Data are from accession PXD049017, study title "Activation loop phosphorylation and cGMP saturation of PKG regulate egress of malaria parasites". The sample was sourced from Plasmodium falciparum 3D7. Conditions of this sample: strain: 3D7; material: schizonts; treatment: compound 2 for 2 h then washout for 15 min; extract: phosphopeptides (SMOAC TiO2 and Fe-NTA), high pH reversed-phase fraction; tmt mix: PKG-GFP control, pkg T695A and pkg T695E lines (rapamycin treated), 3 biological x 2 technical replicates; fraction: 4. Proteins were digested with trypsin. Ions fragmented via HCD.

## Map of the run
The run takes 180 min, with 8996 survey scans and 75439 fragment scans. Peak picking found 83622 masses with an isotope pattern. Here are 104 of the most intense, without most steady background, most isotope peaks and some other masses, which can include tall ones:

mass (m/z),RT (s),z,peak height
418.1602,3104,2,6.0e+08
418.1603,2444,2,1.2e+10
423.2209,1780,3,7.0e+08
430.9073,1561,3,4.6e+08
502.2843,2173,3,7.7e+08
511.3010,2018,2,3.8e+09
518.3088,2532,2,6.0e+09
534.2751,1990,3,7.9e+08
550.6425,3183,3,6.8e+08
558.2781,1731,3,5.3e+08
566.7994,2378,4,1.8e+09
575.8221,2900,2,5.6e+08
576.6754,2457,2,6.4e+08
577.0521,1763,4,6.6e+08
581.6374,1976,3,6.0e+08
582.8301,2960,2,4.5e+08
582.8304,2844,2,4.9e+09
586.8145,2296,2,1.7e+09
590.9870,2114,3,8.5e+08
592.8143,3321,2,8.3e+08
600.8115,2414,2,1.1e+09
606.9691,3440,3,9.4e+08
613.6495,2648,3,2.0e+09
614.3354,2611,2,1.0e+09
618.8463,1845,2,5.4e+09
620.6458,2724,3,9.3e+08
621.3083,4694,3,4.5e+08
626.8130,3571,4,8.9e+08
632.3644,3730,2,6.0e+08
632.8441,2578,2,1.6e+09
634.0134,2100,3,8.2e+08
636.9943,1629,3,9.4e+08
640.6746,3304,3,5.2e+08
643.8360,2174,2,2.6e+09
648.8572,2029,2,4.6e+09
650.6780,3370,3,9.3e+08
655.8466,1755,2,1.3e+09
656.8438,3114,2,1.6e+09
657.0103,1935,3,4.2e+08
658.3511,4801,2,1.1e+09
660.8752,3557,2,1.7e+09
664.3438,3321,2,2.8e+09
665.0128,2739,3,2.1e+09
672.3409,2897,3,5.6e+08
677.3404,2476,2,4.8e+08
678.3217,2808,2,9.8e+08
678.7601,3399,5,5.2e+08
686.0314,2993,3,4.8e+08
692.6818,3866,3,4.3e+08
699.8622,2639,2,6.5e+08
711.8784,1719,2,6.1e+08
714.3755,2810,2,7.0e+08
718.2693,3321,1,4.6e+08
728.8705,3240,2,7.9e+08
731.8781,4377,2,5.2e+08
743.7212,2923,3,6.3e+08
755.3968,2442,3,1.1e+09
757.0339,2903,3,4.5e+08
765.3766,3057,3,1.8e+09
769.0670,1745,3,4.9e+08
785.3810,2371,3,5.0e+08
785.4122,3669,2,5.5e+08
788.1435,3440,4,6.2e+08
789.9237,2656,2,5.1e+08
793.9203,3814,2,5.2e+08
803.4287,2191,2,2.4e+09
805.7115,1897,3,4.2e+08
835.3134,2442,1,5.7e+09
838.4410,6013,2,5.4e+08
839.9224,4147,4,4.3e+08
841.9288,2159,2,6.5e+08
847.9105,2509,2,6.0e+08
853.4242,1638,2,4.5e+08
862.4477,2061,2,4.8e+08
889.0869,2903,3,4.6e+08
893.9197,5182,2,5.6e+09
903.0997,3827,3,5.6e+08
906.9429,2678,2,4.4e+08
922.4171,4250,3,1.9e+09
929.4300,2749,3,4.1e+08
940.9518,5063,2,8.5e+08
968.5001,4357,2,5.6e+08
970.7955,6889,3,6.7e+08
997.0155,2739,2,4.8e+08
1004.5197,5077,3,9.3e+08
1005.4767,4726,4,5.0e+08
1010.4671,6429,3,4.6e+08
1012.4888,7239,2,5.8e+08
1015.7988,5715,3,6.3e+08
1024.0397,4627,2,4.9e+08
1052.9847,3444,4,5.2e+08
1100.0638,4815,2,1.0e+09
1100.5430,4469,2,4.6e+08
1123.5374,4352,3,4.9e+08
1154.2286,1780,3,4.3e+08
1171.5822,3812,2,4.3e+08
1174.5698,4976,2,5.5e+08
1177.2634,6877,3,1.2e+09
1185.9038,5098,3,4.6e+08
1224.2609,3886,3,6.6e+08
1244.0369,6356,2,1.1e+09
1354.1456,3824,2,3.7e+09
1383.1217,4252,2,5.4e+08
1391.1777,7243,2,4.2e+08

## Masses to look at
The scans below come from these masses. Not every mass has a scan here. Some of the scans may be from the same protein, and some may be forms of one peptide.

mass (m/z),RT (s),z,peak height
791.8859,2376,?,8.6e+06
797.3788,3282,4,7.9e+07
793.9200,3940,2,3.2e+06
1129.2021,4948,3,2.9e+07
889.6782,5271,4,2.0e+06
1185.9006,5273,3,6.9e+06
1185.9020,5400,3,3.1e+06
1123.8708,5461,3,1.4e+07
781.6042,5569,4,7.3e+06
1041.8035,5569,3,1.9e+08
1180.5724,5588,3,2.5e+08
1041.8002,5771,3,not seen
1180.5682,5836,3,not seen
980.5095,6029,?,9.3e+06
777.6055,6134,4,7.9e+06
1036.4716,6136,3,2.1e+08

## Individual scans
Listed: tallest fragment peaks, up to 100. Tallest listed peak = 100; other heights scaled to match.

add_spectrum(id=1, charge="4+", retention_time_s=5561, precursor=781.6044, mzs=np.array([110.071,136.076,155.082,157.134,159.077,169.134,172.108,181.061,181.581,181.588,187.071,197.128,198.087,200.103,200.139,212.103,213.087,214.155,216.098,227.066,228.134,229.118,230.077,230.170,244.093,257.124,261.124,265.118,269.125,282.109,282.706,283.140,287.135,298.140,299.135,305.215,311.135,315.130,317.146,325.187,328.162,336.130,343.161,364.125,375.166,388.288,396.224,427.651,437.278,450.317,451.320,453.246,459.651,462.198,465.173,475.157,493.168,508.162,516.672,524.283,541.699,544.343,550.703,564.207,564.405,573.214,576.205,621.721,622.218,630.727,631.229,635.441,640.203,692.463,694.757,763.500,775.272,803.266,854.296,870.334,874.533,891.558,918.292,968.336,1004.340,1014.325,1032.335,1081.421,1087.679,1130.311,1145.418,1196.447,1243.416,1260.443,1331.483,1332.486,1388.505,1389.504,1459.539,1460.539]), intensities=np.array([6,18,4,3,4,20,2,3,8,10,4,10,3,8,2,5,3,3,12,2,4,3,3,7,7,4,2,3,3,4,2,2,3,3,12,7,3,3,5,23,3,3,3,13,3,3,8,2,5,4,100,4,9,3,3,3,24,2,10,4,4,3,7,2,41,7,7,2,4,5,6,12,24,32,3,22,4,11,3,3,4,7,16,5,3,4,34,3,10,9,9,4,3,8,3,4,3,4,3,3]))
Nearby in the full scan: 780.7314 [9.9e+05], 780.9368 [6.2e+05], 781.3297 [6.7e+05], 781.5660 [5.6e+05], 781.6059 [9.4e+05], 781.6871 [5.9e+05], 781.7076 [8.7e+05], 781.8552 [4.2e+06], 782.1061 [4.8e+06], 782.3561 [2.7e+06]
ID: (ac)-S(ph)DHEM(ox)YDNIDAGASQTYPVQAGAIK(tmtpro)
Est. probability: 0.99
From: Eukaryotic translation initiation factor 5A (PF3D7_1204300, Q8I603)
Fragment ions: 110.071 = Imm-H; 136.076 = Imm-Y; 159.077 = int. AS; 169.134 = int. PV-CO; 172.108 = int. QA-CO; 187.071 = int. DA; 197.128 = int. PV; 198.087 = int. SQ-H2O; 200.103 = int. QA; 200.139 = int. NI-CO; 216.098 = int. SQ; 227.066 = b2-H3PO4; 228.134 = int. NI; 229.118 = int. ID; 230.077 = int. DN; 244.093 = int. DAG; 257.124 = int. QAG; 261.124 = int. YP; 265.118 = int. TY; 269.125 = int. ASQ-H2O; 282.706 = y2++; 287.135 = int. ASQ; 299.135 = int. SQT-H2O; 305.215 = whole tag; 315.130 = int. DAGA; 317.146 = int. SQT; 325.187 = int. PVQ; 328.162 = int. QAGA; 343.161 = int. DNI; 364.125 = b3-H3PO4; 396.224 = int. PVQA; 451.320 = y1; 453.246 = int. PVQAG; 459.651 = b7-H3PO4++; 493.168 = b4-H3PO4; 516.672 = b8-H3PO4++; 524.283 = int. PVQAGA; 544.343 = y8++; 564.405 = y2; 573.214 = b9-H3PO4++; 630.727 = b10-H3PO4++; 631.229 = b10-H3PO4++ M+1; 635.441 = y3; 640.203 = b5-H3PO4; 692.463 = y4; 694.757 = b12-H3PO4++; 763.500 = y5; 803.266 = b6-H3PO4; 874.533 = y6-NH3; 891.558 = y6; 918.292 = b7-H3PO4; 1032.335 = b8-H3PO4; 1087.679 = y8; 1130.311 = b8; 1145.418 = b9-H3PO4; 1260.443 = b10-H3PO4; 1331.483 = b11-H3PO4; 1332.486 = b11-H3PO4 M+1; 1388.505 = b12-H3PO4; 1389.504 = b12-H3PO4 M+1; 1459.539 = b13-H3PO4; 1460.539 = b13-H3PO4 M+1

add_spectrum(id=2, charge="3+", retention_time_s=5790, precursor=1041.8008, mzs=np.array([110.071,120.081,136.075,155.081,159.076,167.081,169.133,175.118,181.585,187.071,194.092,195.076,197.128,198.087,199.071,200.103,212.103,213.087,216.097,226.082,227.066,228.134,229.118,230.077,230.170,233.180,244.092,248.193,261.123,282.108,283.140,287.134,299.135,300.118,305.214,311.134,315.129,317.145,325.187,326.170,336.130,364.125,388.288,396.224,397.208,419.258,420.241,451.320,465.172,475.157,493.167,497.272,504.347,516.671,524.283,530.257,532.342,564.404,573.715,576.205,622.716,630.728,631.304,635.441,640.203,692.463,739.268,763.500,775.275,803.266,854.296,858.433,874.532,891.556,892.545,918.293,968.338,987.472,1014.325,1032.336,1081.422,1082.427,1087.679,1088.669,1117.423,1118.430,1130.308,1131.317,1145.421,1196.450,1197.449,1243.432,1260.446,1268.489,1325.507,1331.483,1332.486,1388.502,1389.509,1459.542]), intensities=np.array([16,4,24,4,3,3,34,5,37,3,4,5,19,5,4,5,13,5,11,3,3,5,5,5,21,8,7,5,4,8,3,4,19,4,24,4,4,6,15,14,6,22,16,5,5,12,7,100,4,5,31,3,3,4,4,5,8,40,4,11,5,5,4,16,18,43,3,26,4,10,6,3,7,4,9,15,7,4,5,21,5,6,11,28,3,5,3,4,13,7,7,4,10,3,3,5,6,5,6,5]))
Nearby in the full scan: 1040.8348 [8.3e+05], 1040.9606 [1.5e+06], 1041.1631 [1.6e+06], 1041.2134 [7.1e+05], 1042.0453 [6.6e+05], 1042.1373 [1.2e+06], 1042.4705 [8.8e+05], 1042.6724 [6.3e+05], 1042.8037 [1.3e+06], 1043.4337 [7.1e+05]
The same neutral mass as scan 1, at another charge, but 4 min later. The peaks in common include that scan's b8, y1, y2, y3, y4, y5, y6 and y8.
ID: (ac)-S(ph)DHEM(ox)YDNIDAGASQTYPVQAGAIK(tmtpro)
Est. probability: 0.99
From: Eukaryotic translation initiation factor 5A (PF3D7_1204300, Q8I603)
Fragment ions: 110.071 = Imm-H; 136.075 = Imm-Y; 159.076 = int. AS; 169.133 = int. PV-CO; 187.071 = int. DA; 197.128 = int. PV; 198.087 = int. SQ-H2O; 200.103 = int. QA; 216.097 = int. SQ; 227.066 = b2-H3PO4; 228.134 = int. NI; 229.118 = int. ID; 230.077 = int. DN; 244.092 = int. DAG; 261.123 = int. YP; 287.134 = int. ASQ; 299.135 = int. SQT-H2O; 305.214 = whole tag; 315.129 = int. DAGA; 317.145 = int. SQT; 325.187 = int. PVQ; 364.125 = b3-H3PO4; 396.224 = int. PVQA; 451.320 = y1; 493.167 = b4-H3PO4; 516.671 = b8-H3PO4++; 524.283 = int. PVQAGA; 564.404 = y2; 630.728 = b10-H3PO4++; 635.441 = y3; 640.203 = b5-H3PO4; 692.463 = y4; 763.500 = y5; 803.266 = b6-H3PO4; 874.532 = y6-NH3; 891.556 = y6; 918.293 = b7-H3PO4; 1032.336 = b8-H3PO4; 1087.679 = y8; 1130.308 = b8; 1131.317 = b8 M+1; 1145.421 = b9-H3PO4; 1260.446 = b10-H3PO4; 1331.483 = b11-H3PO4; 1332.486 = b11-H3PO4 M+1; 1388.502 = b12-H3PO4; 1389.509 = b12-H3PO4 M+1; 1459.542 = b13-H3PO4

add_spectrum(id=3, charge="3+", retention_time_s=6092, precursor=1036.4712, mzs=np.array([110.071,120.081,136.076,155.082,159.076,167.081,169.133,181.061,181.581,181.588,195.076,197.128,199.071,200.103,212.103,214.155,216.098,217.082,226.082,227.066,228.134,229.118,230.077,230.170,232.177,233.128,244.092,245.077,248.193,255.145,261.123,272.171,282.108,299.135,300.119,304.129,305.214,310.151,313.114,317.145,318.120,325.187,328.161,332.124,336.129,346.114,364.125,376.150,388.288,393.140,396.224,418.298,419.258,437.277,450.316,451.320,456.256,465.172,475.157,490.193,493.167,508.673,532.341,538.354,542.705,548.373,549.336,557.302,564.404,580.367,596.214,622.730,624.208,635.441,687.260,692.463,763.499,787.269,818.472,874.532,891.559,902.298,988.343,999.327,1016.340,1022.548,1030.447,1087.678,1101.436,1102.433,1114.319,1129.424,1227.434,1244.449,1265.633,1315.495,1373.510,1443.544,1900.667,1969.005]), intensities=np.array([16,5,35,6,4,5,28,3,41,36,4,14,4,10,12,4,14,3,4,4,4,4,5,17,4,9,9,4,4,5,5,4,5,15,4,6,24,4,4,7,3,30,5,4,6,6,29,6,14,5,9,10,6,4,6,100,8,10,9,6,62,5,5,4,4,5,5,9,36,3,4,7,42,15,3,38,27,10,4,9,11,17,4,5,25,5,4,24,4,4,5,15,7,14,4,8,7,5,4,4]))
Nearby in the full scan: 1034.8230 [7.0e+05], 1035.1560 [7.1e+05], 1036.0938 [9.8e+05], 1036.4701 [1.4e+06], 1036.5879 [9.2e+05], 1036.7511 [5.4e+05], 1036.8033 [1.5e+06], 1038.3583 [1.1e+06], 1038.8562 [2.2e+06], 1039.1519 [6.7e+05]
Relative to scan 2, this peptide measures about 15.99 Da lighter. Recurring here: scan 2's y1, y2, y3, y4, y5, y6 and y8. Moved by the same mass: scan 2's b8 to 1114.319.
ID: (ac)-S(ph)DHEMYDNIDAGASQTYPVQAGAIK(tmtpro)
Est. probability: 0.99
From: Eukaryotic translation initiation factor 5A (PF3D7_1204300, Q8I603)
Fragment ions: 110.071 = Imm-H; 136.076 = Imm-Y; 159.076 = int. AS; 169.133 = int. PV-CO; 197.128 = int. PV; 200.103 = int. QA; 216.098 = int. SQ; 227.066 = b2-H3PO4; 228.134 = int. NI; 229.118 = int. ID; 230.077 = int. DN; 233.128 = int. YP-CO; 244.092 = int. DAG; 261.123 = int. YP; 299.135 = int. SQT-H2O; 305.214 = whole tag; 317.145 = int. SQT; 325.187 = int. PVQ; 328.161 = int. QAGA; 364.125 = b3-H3PO4; 393.140 = int. YDN; 396.224 = int. PVQA; 451.320 = y1; 493.167 = b4-H3PO4; 508.673 = b8-H3PO4++; 564.404 = y2; 622.730 = b10-H3PO4++; 624.208 = b5-H3PO4; 635.441 = y3; 692.463 = y4; 763.499 = y5; 787.269 = b6-H3PO4; 874.532 = y6-NH3; 891.559 = y6; 902.298 = b7-H3PO4; 1016.340 = b8-H3PO4; 1087.678 = y8; 1114.319 = b8; 1129.424 = b9-H3PO4; 1244.449 = b10-H3PO4; 1315.495 = b11-H3PO4; 1443.544 = b13-H3PO4

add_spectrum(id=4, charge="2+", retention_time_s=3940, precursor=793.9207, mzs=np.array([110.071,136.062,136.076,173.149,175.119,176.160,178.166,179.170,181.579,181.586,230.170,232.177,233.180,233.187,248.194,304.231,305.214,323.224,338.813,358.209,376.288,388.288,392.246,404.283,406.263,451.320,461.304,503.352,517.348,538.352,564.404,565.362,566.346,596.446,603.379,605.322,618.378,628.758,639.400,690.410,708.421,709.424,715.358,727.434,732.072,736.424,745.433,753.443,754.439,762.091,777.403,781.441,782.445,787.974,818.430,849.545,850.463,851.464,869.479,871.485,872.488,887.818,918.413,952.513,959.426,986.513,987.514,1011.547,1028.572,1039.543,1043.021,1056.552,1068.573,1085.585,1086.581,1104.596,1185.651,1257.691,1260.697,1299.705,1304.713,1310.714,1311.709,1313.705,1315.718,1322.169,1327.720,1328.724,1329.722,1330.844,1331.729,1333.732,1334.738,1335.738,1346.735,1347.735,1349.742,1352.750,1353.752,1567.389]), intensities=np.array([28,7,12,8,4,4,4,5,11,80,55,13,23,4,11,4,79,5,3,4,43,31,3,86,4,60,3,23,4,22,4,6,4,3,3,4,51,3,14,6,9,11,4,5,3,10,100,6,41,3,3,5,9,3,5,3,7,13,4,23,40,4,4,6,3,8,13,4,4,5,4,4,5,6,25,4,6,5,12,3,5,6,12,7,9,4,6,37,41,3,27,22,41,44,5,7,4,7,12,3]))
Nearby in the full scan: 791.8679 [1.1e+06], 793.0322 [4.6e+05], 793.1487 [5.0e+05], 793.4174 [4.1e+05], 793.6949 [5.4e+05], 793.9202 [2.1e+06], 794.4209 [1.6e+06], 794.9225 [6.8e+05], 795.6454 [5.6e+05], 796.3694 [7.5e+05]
ID: (tmtpro)-VVDYS(ph)TSK(tmtpro)
Est. probability: 0.99
From: Eukaryotic translation initiation factor 5A (PF3D7_1204300, Q8I603)
Fragment ions: 136.076 = Imm-Y; 305.214 = whole tag; 376.288 = a1; 404.283 = b1; 451.320 = y1; 503.352 = b2; 538.352 = y2; 618.378 = b3; 639.400 = y3; 708.421 = y4-H3PO4; 753.443 = a4; 781.441 = b4; 850.463 = b5-H3PO4; 871.485 = y5-H3PO4; 986.513 = y6-H3PO4; 1085.585 = y7-H3PO4

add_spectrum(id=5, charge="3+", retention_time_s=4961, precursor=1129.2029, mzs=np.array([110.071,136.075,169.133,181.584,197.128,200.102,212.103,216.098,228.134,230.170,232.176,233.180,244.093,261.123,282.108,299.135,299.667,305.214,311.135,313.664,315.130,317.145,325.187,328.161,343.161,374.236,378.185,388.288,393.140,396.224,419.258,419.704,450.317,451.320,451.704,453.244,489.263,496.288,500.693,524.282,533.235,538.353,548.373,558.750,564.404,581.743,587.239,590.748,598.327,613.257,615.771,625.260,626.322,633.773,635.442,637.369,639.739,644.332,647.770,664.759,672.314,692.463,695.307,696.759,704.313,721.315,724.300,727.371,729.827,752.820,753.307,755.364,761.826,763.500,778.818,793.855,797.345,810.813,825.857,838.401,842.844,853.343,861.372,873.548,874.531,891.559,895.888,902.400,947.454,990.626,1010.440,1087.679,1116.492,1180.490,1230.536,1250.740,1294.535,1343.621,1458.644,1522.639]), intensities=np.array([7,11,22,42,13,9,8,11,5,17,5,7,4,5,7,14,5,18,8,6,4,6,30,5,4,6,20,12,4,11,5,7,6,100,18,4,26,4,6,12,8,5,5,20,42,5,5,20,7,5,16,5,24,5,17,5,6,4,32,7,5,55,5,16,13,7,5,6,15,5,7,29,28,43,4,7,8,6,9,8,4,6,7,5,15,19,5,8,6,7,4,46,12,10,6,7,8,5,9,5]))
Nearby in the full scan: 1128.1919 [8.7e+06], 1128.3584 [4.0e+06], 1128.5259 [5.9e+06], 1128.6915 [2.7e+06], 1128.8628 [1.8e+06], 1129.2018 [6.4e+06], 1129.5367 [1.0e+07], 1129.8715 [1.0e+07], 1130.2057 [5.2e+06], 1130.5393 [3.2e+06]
Relative to scan 1, this peptide measures about 262.20 Da heavier. The peaks in common include scan 1's y1, y2, y3, y4, y5, y6 and y8.
ID: (tmtpro)-S(ph)DHEM(ox)YDNIDAGASQTYPVQAGAIK(tmtpro)
Est. probability: 0.99
From: Eukaryotic translation initiation factor 5A (PF3D7_1204300, Q8I603)
Fragment ions: 110.071 = Imm-H; 136.075 = Imm-Y; 169.133 = int. PV-CO; 197.128 = int. PV; 200.102 = int. QA; 216.098 = int. SQ; 228.134 = int. NI; 244.093 = int. DAG; 261.123 = int. YP; 299.135 = int. SQT-H2O; 305.214 = whole tag; 313.664 = b3-H3PO4++; 315.130 = int. DAGA; 317.145 = int. SQT; 325.187 = int. PVQ; 328.161 = int. QAGA; 343.161 = int. DNI; 378.185 = b4-H3PO4++; 393.140 = int. YDN; 396.224 = int. PVQA; 451.320 = y1; 451.704 = b5-H3PO4++; 453.244 = int. PVQAG; 489.263 = b2-H3PO4; 500.693 = b5++; 524.282 = int. PVQAGA; 533.235 = b6-H3PO4++; 564.404 = y2; 587.239 = b2; 590.748 = b7-H3PO4++; 626.322 = b3-H3PO4; 635.442 = y3; 639.739 = b7++; 647.770 = b8-H3PO4++; 692.463 = y4; 696.759 = b8++; 704.313 = b9-H3PO4++; 724.300 = b3; 753.307 = b9++; 755.364 = b4-H3PO4; 761.826 = b10-H3PO4++; 763.500 = y5; 797.345 = b11-H3PO4++; 810.813 = b10++; 825.857 = b12-H3PO4++; 853.343 = b4; 861.372 = b13-H3PO4++; 874.531 = y6-NH3; 891.559 = y6; 902.400 = b5-H3PO4; 990.626 = y7; 1087.679 = y8; 1180.490 = b7-H3PO4; 1250.740 = y9; 1294.535 = b8-H3PO4; 1522.639 = b10-H3PO4

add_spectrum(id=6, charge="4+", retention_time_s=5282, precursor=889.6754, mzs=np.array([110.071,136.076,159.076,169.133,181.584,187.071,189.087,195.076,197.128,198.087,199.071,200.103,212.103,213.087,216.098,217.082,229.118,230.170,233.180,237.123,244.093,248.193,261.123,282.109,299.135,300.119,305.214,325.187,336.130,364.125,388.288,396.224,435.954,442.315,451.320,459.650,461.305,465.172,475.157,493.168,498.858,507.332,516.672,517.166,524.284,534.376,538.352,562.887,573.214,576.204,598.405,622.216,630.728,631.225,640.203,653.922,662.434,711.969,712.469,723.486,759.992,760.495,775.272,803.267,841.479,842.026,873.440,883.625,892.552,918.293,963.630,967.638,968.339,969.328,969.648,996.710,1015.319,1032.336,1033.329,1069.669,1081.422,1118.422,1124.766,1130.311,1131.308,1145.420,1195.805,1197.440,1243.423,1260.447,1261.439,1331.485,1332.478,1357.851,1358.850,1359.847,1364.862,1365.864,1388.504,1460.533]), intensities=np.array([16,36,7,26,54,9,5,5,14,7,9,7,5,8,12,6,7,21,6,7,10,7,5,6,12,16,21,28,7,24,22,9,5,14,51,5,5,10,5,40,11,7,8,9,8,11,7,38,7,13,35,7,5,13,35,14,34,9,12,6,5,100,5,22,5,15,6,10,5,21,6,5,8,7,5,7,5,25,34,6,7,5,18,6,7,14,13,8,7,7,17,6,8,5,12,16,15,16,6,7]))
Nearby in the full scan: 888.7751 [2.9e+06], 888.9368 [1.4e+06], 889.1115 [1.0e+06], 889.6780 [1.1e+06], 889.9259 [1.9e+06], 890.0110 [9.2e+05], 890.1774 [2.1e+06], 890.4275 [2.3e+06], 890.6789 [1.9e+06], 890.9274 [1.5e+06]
Compared with scan 1, the neutral mass is about 432.28 Da heavier. Recurring here: that scan's b8 and y1. Moved by the same mass, divided by the ion's charge: that scan's y2 to 996.710 (y3 here), y2++ to 498.858 (y3++ here), y4 to 1124.766 (y5 here), y5 to 1195.805 (y6 here), y8++ to 760.495 (y9++ here).
ID: (ac)-S(ph)DHEM(ox)YDNIDAGASQTYPVQAGAIK(tmtpro)K(tmtpro)
Est. probability: 0.99
From: Eukaryotic translation initiation factor 5A (PF3D7_1204300, Q8I603)
Fragment ions: 110.071 = Imm-H; 136.076 = Imm-Y; 159.076 = int. AS; 169.133 = int. PV-CO; 187.071 = int. DA; 197.128 = int. PV; 198.087 = int. SQ-H2O; 200.103 = int. QA; 216.098 = int. SQ; 229.118 = int. ID; 244.093 = int. DAG; 261.123 = int. YP; 305.214 = whole tag; 325.187 = int. PVQ; 364.125 = b3-H3PO4; 396.224 = int. PVQA; 442.315 = y2++; 451.320 = y1; 459.650 = b7-H3PO4++; 493.168 = b4-H3PO4; 498.858 = y3++; 507.332 = y9+++; 516.672 = b8-H3PO4++; 524.284 = int. PVQAGA; 534.376 = y4++; 562.887 = y5++; 573.214 = b9-H3PO4++; 598.405 = y6++; 630.728 = b10-H3PO4++; 640.203 = b5-H3PO4; 653.922 = y7-NH3++; 662.434 = y7++; 711.969 = y8++; 712.469 = y8++ M+1; 760.495 = y9++; 803.267 = b6-H3PO4; 842.026 = y10++; 883.625 = y2; 892.552 = y11++; 918.293 = b7-H3PO4; 996.710 = y3; 1032.336 = b8-H3PO4; 1124.766 = y5; 1130.311 = b8; 1131.308 = b8 M+1; 1145.420 = b9-H3PO4; 1195.805 = y6; 1260.447 = b10-H3PO4; 1331.485 = b11-H3PO4; 1332.478 = b11-H3PO4 M+1; 1388.504 = b12-H3PO4

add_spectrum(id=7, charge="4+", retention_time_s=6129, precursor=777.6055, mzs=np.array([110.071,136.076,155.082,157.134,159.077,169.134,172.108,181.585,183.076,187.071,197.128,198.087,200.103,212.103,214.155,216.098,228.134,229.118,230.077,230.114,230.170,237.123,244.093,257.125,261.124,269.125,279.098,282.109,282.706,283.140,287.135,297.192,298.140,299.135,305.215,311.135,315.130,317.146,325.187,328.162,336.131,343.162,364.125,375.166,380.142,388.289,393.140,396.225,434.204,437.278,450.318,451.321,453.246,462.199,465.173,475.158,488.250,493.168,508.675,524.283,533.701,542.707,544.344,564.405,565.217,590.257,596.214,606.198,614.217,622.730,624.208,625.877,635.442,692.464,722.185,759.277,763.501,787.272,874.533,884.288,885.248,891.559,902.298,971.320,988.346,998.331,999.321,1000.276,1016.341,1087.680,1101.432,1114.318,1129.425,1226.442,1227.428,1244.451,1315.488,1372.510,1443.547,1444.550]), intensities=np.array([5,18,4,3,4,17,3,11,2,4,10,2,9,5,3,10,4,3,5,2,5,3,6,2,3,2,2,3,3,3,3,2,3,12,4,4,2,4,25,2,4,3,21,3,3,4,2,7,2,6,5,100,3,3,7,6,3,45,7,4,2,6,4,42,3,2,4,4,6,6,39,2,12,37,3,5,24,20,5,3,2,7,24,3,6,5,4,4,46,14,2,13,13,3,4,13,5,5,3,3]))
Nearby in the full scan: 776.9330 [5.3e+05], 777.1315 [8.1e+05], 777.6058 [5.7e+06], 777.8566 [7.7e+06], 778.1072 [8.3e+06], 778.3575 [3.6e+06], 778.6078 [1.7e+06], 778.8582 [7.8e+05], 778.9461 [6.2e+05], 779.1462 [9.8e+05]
Same neutral mass as scan 3, at another charge. Recurring here: scan 3's b8, y1, y2, y3, y4, y5, y6 and y8.
ID: (ac)-S(ph)DHEMYDNIDAGASQTYPVQAGAIK(tmtpro)
Est. probability: 0.99
From: Eukaryotic translation initiation factor 5A (PF3D7_1204300, Q8I603)
Fragment ions: 110.071 = Imm-H; 136.076 = Imm-Y; 159.077 = int. AS; 169.134 = int. PV-CO; 172.108 = int. QA-CO; 187.071 = int. DA; 197.128 = int. PV; 198.087 = int. SQ-H2O; 200.103 = int. QA; 212.103 = int. QT-H2O; 216.098 = int. SQ; 228.134 = int. NI; 229.118 = int. ID; 230.077 = int. DN; 230.114 = int. QT; 244.093 = int. DAG; 257.125 = int. QAG; 261.124 = int. YP; 269.125 = int. ASQ-H2O; 279.098 = int. YD; 282.706 = y2++; 287.135 = int. ASQ; 299.135 = int. SQT-H2O; 305.215 = whole tag; 315.130 = int. DAGA; 317.146 = int. SQT; 325.187 = int. PVQ; 328.162 = int. QAGA; 343.162 = int. DNI; 364.125 = b3-H3PO4; 393.140 = int. YDN; 396.225 = int. PVQA; 451.321 = y1; 453.246 = int. PVQAG; 488.250 = int. YPVQ; 493.168 = b4-H3PO4; 508.675 = b8-H3PO4++; 524.283 = int. PVQAGA; 544.344 = y8++; 564.405 = y2; 565.217 = b9-H3PO4++; 622.730 = b10-H3PO4++; 624.208 = b5-H3PO4; 625.877 = y9++; 635.442 = y3; 692.464 = y4; 722.185 = b5; 763.501 = y5; 787.272 = b6-H3PO4; 874.533 = y6-NH3; 885.248 = b6; 891.559 = y6; 902.298 = b7-H3PO4; 1000.276 = b7; 1016.341 = b8-H3PO4; 1087.680 = y8; 1114.318 = b8; 1129.425 = b9-H3PO4; 1244.451 = b10-H3PO4; 1315.488 = b11-H3PO4; 1372.510 = b12-H3PO4; 1443.547 = b13-H3PO4; 1444.550 = b13-H3PO4 M+1

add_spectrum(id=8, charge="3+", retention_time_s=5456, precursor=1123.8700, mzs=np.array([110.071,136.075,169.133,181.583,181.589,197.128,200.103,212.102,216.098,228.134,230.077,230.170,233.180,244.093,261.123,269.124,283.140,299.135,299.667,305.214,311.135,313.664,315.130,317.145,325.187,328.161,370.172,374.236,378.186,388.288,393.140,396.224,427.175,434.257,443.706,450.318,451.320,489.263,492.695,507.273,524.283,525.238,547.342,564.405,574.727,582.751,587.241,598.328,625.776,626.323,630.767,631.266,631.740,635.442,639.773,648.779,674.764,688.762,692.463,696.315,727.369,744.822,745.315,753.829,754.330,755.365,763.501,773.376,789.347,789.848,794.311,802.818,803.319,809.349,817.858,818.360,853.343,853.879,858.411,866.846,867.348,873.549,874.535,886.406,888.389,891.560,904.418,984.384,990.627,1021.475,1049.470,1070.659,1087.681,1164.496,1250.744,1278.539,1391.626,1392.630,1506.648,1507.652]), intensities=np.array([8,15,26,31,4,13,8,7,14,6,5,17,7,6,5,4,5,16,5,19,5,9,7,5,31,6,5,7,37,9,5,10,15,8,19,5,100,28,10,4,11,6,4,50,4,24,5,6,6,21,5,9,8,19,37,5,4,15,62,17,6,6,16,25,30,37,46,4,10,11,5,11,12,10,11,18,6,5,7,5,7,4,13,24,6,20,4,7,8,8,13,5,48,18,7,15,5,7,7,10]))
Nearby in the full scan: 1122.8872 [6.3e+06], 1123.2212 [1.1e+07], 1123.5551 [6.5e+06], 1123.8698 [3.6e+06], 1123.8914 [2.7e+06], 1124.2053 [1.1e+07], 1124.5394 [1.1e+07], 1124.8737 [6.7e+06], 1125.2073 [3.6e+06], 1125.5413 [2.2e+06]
Relative to scan 5, this peptide measures about 16.00 Da lighter. Recurring here: that scan's y2, y3, y4, y5, y6, y7, y8 and y9. Moved by the same mass, divided by the ion's charge: scan 5's b5++ to 492.695, b7++ to 631.740, b8++ to 688.762, b10++ to 802.818.
ID: (tmtpro)-S(ph)DHEMYDNIDAGASQTYPVQAGAIK(tmtpro)
Est. probability: 0.99
From: Eukaryotic translation initiation factor 5A (PF3D7_1204300, Q8I603)
Fragment ions: 110.071 = Imm-H; 136.075 = Imm-Y; 169.133 = int. PV-CO; 197.128 = int. PV; 200.103 = int. QA; 216.098 = int. SQ; 228.134 = int. NI; 230.077 = int. DN; 244.093 = int. DAG; 261.123 = int. YP; 299.135 = int. SQT-H2O; 305.214 = whole tag; 313.664 = b3-H3PO4++; 315.130 = int. DAGA; 317.145 = int. SQT; 325.187 = int. PVQ; 328.161 = int. QAGA; 378.186 = b4-H3PO4++; 393.140 = int. YDN; 396.224 = int. PVQA; 427.175 = b4++; 443.706 = b5-H3PO4++; 451.320 = y1; 489.263 = b2-H3PO4; 492.695 = b5++; 524.283 = int. PVQAGA; 525.238 = b6-H3PO4++; 564.405 = y2; 582.751 = b7-H3PO4++; 587.241 = b2; 626.323 = b3-H3PO4; 631.740 = b7++; 635.442 = y3; 639.773 = b8-H3PO4++; 688.762 = b8++; 692.463 = y4; 753.829 = b10-H3PO4++; 754.330 = b10-H3PO4++ M+1; 755.365 = b4-H3PO4; 763.501 = y5; 789.347 = b11-H3PO4++; 789.848 = b11-H3PO4++ M+1; 794.311 = b10-NH3++; 802.818 = b10++; 803.319 = b10++ M+1; 817.858 = b12-H3PO4++; 818.360 = b12-H3PO4++ M+1; 853.343 = b4; 866.846 = b12++; 867.348 = b12++ M+1; 874.535 = y6-NH3; 886.406 = b5-H3PO4; 891.560 = y6; 984.384 = b5; 990.627 = y7; 1049.470 = b6-H3PO4; 1070.659 = y8-NH3; 1087.681 = y8; 1164.496 = b7-H3PO4; 1250.744 = y9; 1278.539 = b8-H3PO4; 1391.626 = b9-H3PO4; 1392.630 = b9-H3PO4 M+1; 1506.648 = b10-H3PO4; 1507.652 = b10-H3PO4 M+1

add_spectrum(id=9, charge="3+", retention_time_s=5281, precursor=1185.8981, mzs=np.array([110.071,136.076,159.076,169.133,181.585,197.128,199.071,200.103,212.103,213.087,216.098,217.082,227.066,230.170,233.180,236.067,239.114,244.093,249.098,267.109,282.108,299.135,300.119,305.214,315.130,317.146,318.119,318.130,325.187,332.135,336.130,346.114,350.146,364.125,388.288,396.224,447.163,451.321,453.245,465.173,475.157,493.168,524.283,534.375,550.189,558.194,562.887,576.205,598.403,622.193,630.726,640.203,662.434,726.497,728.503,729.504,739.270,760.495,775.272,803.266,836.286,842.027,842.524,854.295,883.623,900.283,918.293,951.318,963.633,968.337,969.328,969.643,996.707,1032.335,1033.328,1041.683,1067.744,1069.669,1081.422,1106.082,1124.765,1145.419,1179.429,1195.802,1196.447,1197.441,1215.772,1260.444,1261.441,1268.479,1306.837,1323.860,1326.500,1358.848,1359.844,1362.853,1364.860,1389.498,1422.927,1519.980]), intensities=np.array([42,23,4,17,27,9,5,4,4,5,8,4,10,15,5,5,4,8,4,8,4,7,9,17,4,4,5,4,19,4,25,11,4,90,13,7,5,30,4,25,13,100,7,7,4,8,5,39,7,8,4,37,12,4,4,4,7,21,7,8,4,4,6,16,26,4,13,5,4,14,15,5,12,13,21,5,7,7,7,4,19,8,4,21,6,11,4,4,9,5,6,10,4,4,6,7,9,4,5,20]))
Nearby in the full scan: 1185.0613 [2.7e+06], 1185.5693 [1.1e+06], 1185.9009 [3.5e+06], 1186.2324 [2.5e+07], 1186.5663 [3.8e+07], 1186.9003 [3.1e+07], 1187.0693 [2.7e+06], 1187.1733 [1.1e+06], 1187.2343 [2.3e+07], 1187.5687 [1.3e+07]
Same neutral mass as scan 6, at another charge and at about the same time. Shared peaks include scan 6's y4++, y5, y5++, y6, y6++, y7++, y9++ and y10++.
ID: (ac)-S(ph)DHEM(ox)YDNIDAGASQTYPVQAGAIK(tmtpro)K(tmtpro)
Est. probability: 0.99
From: Eukaryotic translation initiation factor 5A (PF3D7_1204300, Q8I603)
Fragment ions: 110.071 = Imm-H; 136.076 = Imm-Y; 159.076 = int. AS; 169.133 = int. PV-CO; 197.128 = int. PV; 200.103 = int. QA; 216.098 = int. SQ; 227.066 = b2-H3PO4; 239.114 = int. HE-CO; 244.093 = int. DAG; 249.098 = int. HE-H2O; 267.109 = int. HE; 299.135 = int. SQT-H2O; 305.214 = whole tag; 315.130 = int. DAGA; 317.146 = int. SQT; 325.187 = int. PVQ; 364.125 = b3-H3PO4; 396.224 = int. PVQA; 451.321 = y1; 453.245 = int. PVQAG; 493.168 = b4-H3PO4; 524.283 = int. PVQAGA; 534.375 = y4++; 562.887 = y5++; 598.403 = y6++; 630.726 = b10-H3PO4++; 640.203 = b5-H3PO4; 662.434 = y7++; 760.495 = y9++; 803.266 = b6-H3PO4; 842.027 = y10++; 842.524 = y10++ M+1; 883.623 = y2; 918.293 = b7-H3PO4; 996.707 = y3; 1032.335 = b8-H3PO4; 1067.744 = y4; 1124.765 = y5; 1145.419 = b9-H3PO4; 1195.802 = y6; 1260.444 = b10-H3PO4; 1306.837 = y7-NH3; 1323.860 = y7; 1422.927 = y8; 1519.980 = y9

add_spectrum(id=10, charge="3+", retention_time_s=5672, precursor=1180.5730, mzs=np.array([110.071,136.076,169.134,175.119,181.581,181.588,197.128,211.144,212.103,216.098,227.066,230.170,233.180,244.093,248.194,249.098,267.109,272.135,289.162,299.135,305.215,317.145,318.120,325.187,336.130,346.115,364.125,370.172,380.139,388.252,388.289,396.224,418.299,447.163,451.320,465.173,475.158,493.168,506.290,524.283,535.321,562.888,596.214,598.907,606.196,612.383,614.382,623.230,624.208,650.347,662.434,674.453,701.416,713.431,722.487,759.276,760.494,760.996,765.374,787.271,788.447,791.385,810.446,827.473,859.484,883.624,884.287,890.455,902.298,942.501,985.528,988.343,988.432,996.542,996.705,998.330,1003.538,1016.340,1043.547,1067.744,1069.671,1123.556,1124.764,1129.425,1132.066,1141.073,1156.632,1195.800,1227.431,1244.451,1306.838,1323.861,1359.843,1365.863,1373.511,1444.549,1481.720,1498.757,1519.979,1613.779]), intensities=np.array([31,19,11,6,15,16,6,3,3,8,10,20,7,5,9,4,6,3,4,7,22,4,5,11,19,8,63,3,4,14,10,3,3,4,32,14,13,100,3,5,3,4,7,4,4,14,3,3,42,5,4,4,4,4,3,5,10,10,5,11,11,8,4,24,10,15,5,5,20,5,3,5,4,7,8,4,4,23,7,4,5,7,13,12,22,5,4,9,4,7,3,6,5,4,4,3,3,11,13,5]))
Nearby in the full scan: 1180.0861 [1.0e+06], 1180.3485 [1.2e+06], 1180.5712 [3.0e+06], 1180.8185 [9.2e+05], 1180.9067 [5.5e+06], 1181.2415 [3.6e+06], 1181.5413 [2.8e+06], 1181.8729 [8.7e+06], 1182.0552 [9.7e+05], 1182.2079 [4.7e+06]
Compared with scan 9, the neutral mass is about 15.98 Da lighter. Recurring here: scan 9's y4, y5, y5++, y6, y7, y7++, y9 and y9++.
ID: (ac)-S(ph)DHEMYDNIDAGASQTYPVQAGAIK(tmtpro)K(tmtpro)
Est. probability: 0.99
From: Eukaryotic translation initiation factor 5A (PF3D7_1204300, Q8I603)
Fragment ions: 110.071 = Imm-H; 136.076 = Imm-Y; 169.134 = int. PV-CO; 197.128 = int. PV; 216.098 = int. SQ; 227.066 = b2-H3PO4; 244.093 = int. DAG; 249.098 = int. HE-H2O; 267.109 = int. HE; 299.135 = int. SQT-H2O; 305.215 = whole tag; 317.145 = int. SQT; 325.187 = int. PVQ; 364.125 = b3-H3PO4; 396.224 = int. PVQA; 451.320 = y1; 493.168 = b4-H3PO4; 524.283 = int. PVQAGA; 562.888 = y5++; 624.208 = b5-H3PO4; 662.434 = y7++; 674.453 = int. GAIK(tmtpro); 760.494 = y9++; 760.996 = y9++ M+1; 787.271 = b6-H3PO4; 883.624 = y2; 902.298 = b7-H3PO4; 996.705 = y3; 1016.340 = b8-H3PO4; 1067.744 = y4; 1124.764 = y5; 1129.425 = b9-H3PO4; 1195.800 = y6; 1244.451 = b10-H3PO4; 1306.838 = y7-NH3; 1323.861 = y7; 1519.979 = y9

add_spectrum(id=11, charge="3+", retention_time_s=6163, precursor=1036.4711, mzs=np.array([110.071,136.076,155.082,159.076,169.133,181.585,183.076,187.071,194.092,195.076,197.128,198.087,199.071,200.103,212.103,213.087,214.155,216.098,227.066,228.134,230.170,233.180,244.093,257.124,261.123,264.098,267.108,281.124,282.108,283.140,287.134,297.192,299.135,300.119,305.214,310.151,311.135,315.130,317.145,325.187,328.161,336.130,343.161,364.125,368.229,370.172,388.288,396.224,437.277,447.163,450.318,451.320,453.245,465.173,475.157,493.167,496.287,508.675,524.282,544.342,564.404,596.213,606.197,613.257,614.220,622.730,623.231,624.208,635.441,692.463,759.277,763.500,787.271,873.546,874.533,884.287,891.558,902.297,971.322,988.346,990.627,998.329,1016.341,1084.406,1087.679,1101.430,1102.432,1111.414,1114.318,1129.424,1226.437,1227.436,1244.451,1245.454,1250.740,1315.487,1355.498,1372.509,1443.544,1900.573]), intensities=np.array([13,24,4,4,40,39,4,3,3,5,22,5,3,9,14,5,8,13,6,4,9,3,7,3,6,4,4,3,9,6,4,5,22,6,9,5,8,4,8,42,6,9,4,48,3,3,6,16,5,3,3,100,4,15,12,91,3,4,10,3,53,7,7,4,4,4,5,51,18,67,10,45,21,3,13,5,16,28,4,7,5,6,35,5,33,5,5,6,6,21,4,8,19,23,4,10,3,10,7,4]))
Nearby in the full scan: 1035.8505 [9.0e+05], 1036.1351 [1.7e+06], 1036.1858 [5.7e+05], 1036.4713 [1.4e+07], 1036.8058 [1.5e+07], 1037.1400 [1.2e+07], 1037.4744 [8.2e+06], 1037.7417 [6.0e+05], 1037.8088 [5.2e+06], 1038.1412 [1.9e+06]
Same precursor as scan 3. The peaks in common include that scan's b8, y1, y2, y3, y4, y5, y6 and y8.
ID: (ac)-S(ph)DHEMYDNIDAGASQTYPVQAGAIK(tmtpro)
Est. probability: 0.99
From: Eukaryotic translation initiation factor 5A (PF3D7_1204300, Q8I603)
Fragment ions: 110.071 = Imm-H; 136.076 = Imm-Y; 159.076 = int. AS; 169.133 = int. PV-CO; 187.071 = int. DA; 197.128 = int. PV; 198.087 = int. SQ-H2O; 200.103 = int. QA; 216.098 = int. SQ; 227.066 = b2-H3PO4; 228.134 = int. NI; 244.093 = int. DAG; 257.124 = int. QAG; 261.123 = int. YP; 267.108 = int. HE; 287.134 = int. ASQ; 299.135 = int. SQT-H2O; 305.214 = whole tag; 315.130 = int. DAGA; 317.145 = int. SQT; 325.187 = int. PVQ; 328.161 = int. QAGA; 343.161 = int. DNI; 364.125 = b3-H3PO4; 396.224 = int. PVQA; 451.320 = y1; 453.245 = int. PVQAG; 493.167 = b4-H3PO4; 508.675 = b8-H3PO4++; 524.282 = int. PVQAGA; 544.342 = y8++; 564.404 = y2; 622.730 = b10-H3PO4++; 623.231 = b10-H3PO4++ M+1; 624.208 = b5-H3PO4; 635.441 = y3; 692.463 = y4; 763.500 = y5; 787.271 = b6-H3PO4; 874.533 = y6-NH3; 891.558 = y6; 902.297 = b7-H3PO4; 990.627 = y7; 1016.341 = b8-H3PO4; 1087.679 = y8; 1114.318 = b8; 1129.424 = b9-H3PO4; 1244.451 = b10-H3PO4; 1245.454 = b10-H3PO4 M+1; 1250.740 = y9; 1315.487 = b11-H3PO4; 1372.509 = b12-H3PO4; 1443.544 = b13-H3PO4

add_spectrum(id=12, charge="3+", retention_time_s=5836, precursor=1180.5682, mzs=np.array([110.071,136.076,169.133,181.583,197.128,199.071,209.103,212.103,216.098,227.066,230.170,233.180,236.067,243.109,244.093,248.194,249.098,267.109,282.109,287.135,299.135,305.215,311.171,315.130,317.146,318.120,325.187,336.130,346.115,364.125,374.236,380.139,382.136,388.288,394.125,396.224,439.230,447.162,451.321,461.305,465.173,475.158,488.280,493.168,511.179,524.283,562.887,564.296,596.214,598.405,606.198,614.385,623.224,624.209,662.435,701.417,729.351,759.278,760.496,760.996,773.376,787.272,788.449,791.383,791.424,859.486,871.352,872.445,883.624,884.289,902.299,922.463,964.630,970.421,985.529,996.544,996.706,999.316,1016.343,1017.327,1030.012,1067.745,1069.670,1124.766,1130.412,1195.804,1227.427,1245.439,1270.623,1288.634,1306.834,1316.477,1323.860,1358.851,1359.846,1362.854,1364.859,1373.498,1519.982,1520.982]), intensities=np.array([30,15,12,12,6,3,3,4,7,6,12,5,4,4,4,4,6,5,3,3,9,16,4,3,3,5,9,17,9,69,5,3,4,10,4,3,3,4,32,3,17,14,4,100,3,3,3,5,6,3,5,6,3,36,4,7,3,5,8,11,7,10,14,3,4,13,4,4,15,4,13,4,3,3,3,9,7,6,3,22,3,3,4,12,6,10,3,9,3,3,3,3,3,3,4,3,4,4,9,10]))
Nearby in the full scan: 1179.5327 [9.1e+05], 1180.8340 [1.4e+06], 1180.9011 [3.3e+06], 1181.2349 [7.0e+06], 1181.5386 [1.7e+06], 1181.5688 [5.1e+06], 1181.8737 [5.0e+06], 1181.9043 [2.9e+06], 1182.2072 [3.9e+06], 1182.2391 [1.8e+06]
ID: (ac)-SDHEMYDNIDAGAS(ph)QTYPVQAGAIK(tmtpro)K(tmtpro)
Est. probability: 0.35
Next best: (ac)-SDHEMYDNIDAGASQT(ph)YPVQAGAIK(tmtpro)K(tmtpro) (0.25); (ac)-SDHEMYDNIDAGASQTY(ph)PVQAGAIK(tmtpro)K(tmtpro) (0.25)
From: Eukaryotic translation initiation factor 5A (PF3D7_1204300, Q8I603)
Fragment ions (top candidate): 110.071 = Imm-H; 136.076 = Imm-Y; 169.133 = int. PV-CO; 197.128 = int. PV; 227.066 = b2-H2O; 244.093 = int. DAG; 249.098 = int. HE-H2O; 267.109 = int. HE; 305.215 = whole tag; 315.130 = int. DAGA; 325.187 = int. PVQ; 364.125 = b3-H2O; 382.136 = b3; 396.224 = int. PVQA; 451.321 = y1; 493.168 = b4-H2O; 511.179 = b4; 524.283 = int. PVQAGA; 562.887 = y5++; 598.405 = y6++; 623.224 = b10-NH3++; 624.209 = b5-H2O; 662.435 = y7++; 760.496 = y9++; 760.996 = y9++ M+1; 787.272 = b6-H2O; 883.624 = y2; 902.299 = b7-H2O; 996.706 = y3; 1016.343 = b8-H2O; 1017.327 = b8-NH3; 1067.745 = y4; 1124.766 = y5; 1130.412 = b9-NH3; 1195.804 = y6; 1245.439 = b10-NH3; 1306.834 = y7-NH3; 1316.477 = b11-NH3; 1323.860 = y7; 1373.498 = b12-NH3; 1519.982 = y9; 1520.982 = y9 M+1

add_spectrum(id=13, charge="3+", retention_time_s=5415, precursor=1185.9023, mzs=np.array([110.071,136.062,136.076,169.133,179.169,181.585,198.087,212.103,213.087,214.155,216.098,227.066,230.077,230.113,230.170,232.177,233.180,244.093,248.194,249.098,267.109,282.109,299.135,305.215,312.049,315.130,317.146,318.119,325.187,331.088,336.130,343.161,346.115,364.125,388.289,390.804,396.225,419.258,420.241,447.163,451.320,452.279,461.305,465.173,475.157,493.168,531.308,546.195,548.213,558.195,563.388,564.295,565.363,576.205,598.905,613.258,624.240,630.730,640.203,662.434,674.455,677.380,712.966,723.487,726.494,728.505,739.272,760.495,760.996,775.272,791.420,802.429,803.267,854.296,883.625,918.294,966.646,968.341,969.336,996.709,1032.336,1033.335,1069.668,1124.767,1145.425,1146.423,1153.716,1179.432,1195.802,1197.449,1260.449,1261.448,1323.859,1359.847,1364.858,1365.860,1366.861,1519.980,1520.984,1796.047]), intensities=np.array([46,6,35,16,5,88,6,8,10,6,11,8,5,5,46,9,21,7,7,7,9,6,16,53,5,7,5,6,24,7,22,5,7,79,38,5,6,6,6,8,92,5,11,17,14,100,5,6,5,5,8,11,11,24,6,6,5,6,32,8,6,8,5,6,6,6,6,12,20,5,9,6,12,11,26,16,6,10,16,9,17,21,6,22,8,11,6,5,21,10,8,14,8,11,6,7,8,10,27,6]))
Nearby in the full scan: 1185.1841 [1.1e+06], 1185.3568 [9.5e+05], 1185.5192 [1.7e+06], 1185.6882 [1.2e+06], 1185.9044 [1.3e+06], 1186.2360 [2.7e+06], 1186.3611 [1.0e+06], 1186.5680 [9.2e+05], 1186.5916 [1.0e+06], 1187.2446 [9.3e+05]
The same neutral mass as scan 6, at another charge, but 2 min later. Recurring here: scan 6's y1, y2, y3, y5, y6, y7++ and y9++.
ID: (ac)-S(ph)DHEM(ox)YDNIDAGASQTYPVQAGAIK(tmtpro)K(tmtpro)
Est. probability: 0.99
From: Eukaryotic translation initiation factor 5A (PF3D7_1204300, Q8I603)
Fragment ions: 110.071 = Imm-H; 136.076 = Imm-Y; 198.087 = int. GAS-H2O; 216.098 = int. GAS; 227.066 = b2-H3PO4; 244.093 = int. DAG; 299.135 = int. SQT-H2O; 305.215 = whole tag; 315.130 = int. DAGA; 317.146 = int. SQT; 325.187 = int. PVQ; 343.161 = int. DNI; 364.125 = b3-H3PO4; 396.225 = int. PVQA; 451.320 = y1; 493.168 = b4-H3PO4; 630.730 = b10-H3PO4++; 640.203 = b5-H3PO4; 662.434 = y7++; 674.455 = int. GAIK(tmtpro); 760.495 = y9++; 760.996 = y9++ M+1; 803.267 = b6-H3PO4; 883.625 = y2; 918.294 = b7-H3PO4; 996.709 = y3; 1032.336 = b8-H3PO4; 1033.335 = b8-H3PO4 M+1; 1124.767 = y5; 1145.425 = b9-H3PO4; 1195.802 = y6; 1260.449 = b10-H3PO4; 1323.859 = y7; 1519.980 = y9

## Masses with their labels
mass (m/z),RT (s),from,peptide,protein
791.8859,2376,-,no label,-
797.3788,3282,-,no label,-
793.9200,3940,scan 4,(tmtpro)-VVDYS(ph)TSK(tmtpro),Eukaryotic translation initiation factor 5A (Q8I603)
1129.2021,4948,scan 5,(tmtpro)-S(ph)DHEM(ox)YDNIDAGASQTYPVQAGAIK(tmtpro),Eukaryotic translation initiation factor 5A (Q8I603)
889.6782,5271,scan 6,(ac)-S(ph)DHEM(ox)YDNIDAGASQTYPVQAGAIK(tmtpro)K(tmtpro),Eukaryotic translation initiation factor 5A (Q8I603)
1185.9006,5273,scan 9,(ac)-S(ph)DHEM(ox)YDNIDAGASQTYPVQAGAIK(tmtpro)K(tmtpro),Eukaryotic translation initiation factor 5A (Q8I603)
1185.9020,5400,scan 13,(ac)-S(ph)DHEM(ox)YDNIDAGASQTYPVQAGAIK(tmtpro)K(tmtpro),Eukaryotic translation initiation factor 5A (Q8I603)
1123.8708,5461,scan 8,(tmtpro)-S(ph)DHEMYDNIDAGASQTYPVQAGAIK(tmtpro),Eukaryotic translation initiation factor 5A (Q8I603)
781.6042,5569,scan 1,(ac)-S(ph)DHEM(ox)YDNIDAGASQTYPVQAGAIK(tmtpro),Eukaryotic translation initiation factor 5A (Q8I603)
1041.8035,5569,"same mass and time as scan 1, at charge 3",(ac)-S(ph)DHEM(ox)YDNIDAGASQTYPVQAGAIK(tmtpro),Eukaryotic translation initiation factor 5A (Q8I603)
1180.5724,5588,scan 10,(ac)-S(ph)DHEMYDNIDAGASQTYPVQAGAIK(tmtpro)K(tmtpro),Eukaryotic translation initiation factor 5A (Q8I603)
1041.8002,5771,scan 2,(ac)-S(ph)DHEM(ox)YDNIDAGASQTYPVQAGAIK(tmtpro),Eukaryotic translation initiation factor 5A (Q8I603)
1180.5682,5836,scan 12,(ac)-SDHEMYDNIDAGAS(ph)QTYPVQAGAIK(tmtpro)K(tmtpro) (site uncertain),Eukaryotic translation initiation factor 5A (Q8I603)
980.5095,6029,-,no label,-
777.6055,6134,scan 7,(ac)-S(ph)DHEMYDNIDAGASQTYPVQAGAIK(tmtpro),Eukaryotic translation initiation factor 5A (Q8I603)
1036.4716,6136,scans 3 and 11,(ac)-S(ph)DHEMYDNIDAGASQTYPVQAGAIK(tmtpro),Eukaryotic translation initiation factor 5A (Q8I603)

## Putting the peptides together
- Scans 1, 2, 3, 4, 5, 6, 7, 8, 9, 10, 11, 12 and 13: 3 peptides of Eukaryotic translation initiation factor 5A (PF3D7_1204300, Q8I603). These scans cover residues 2-27 and 40-47 of its 161 residues.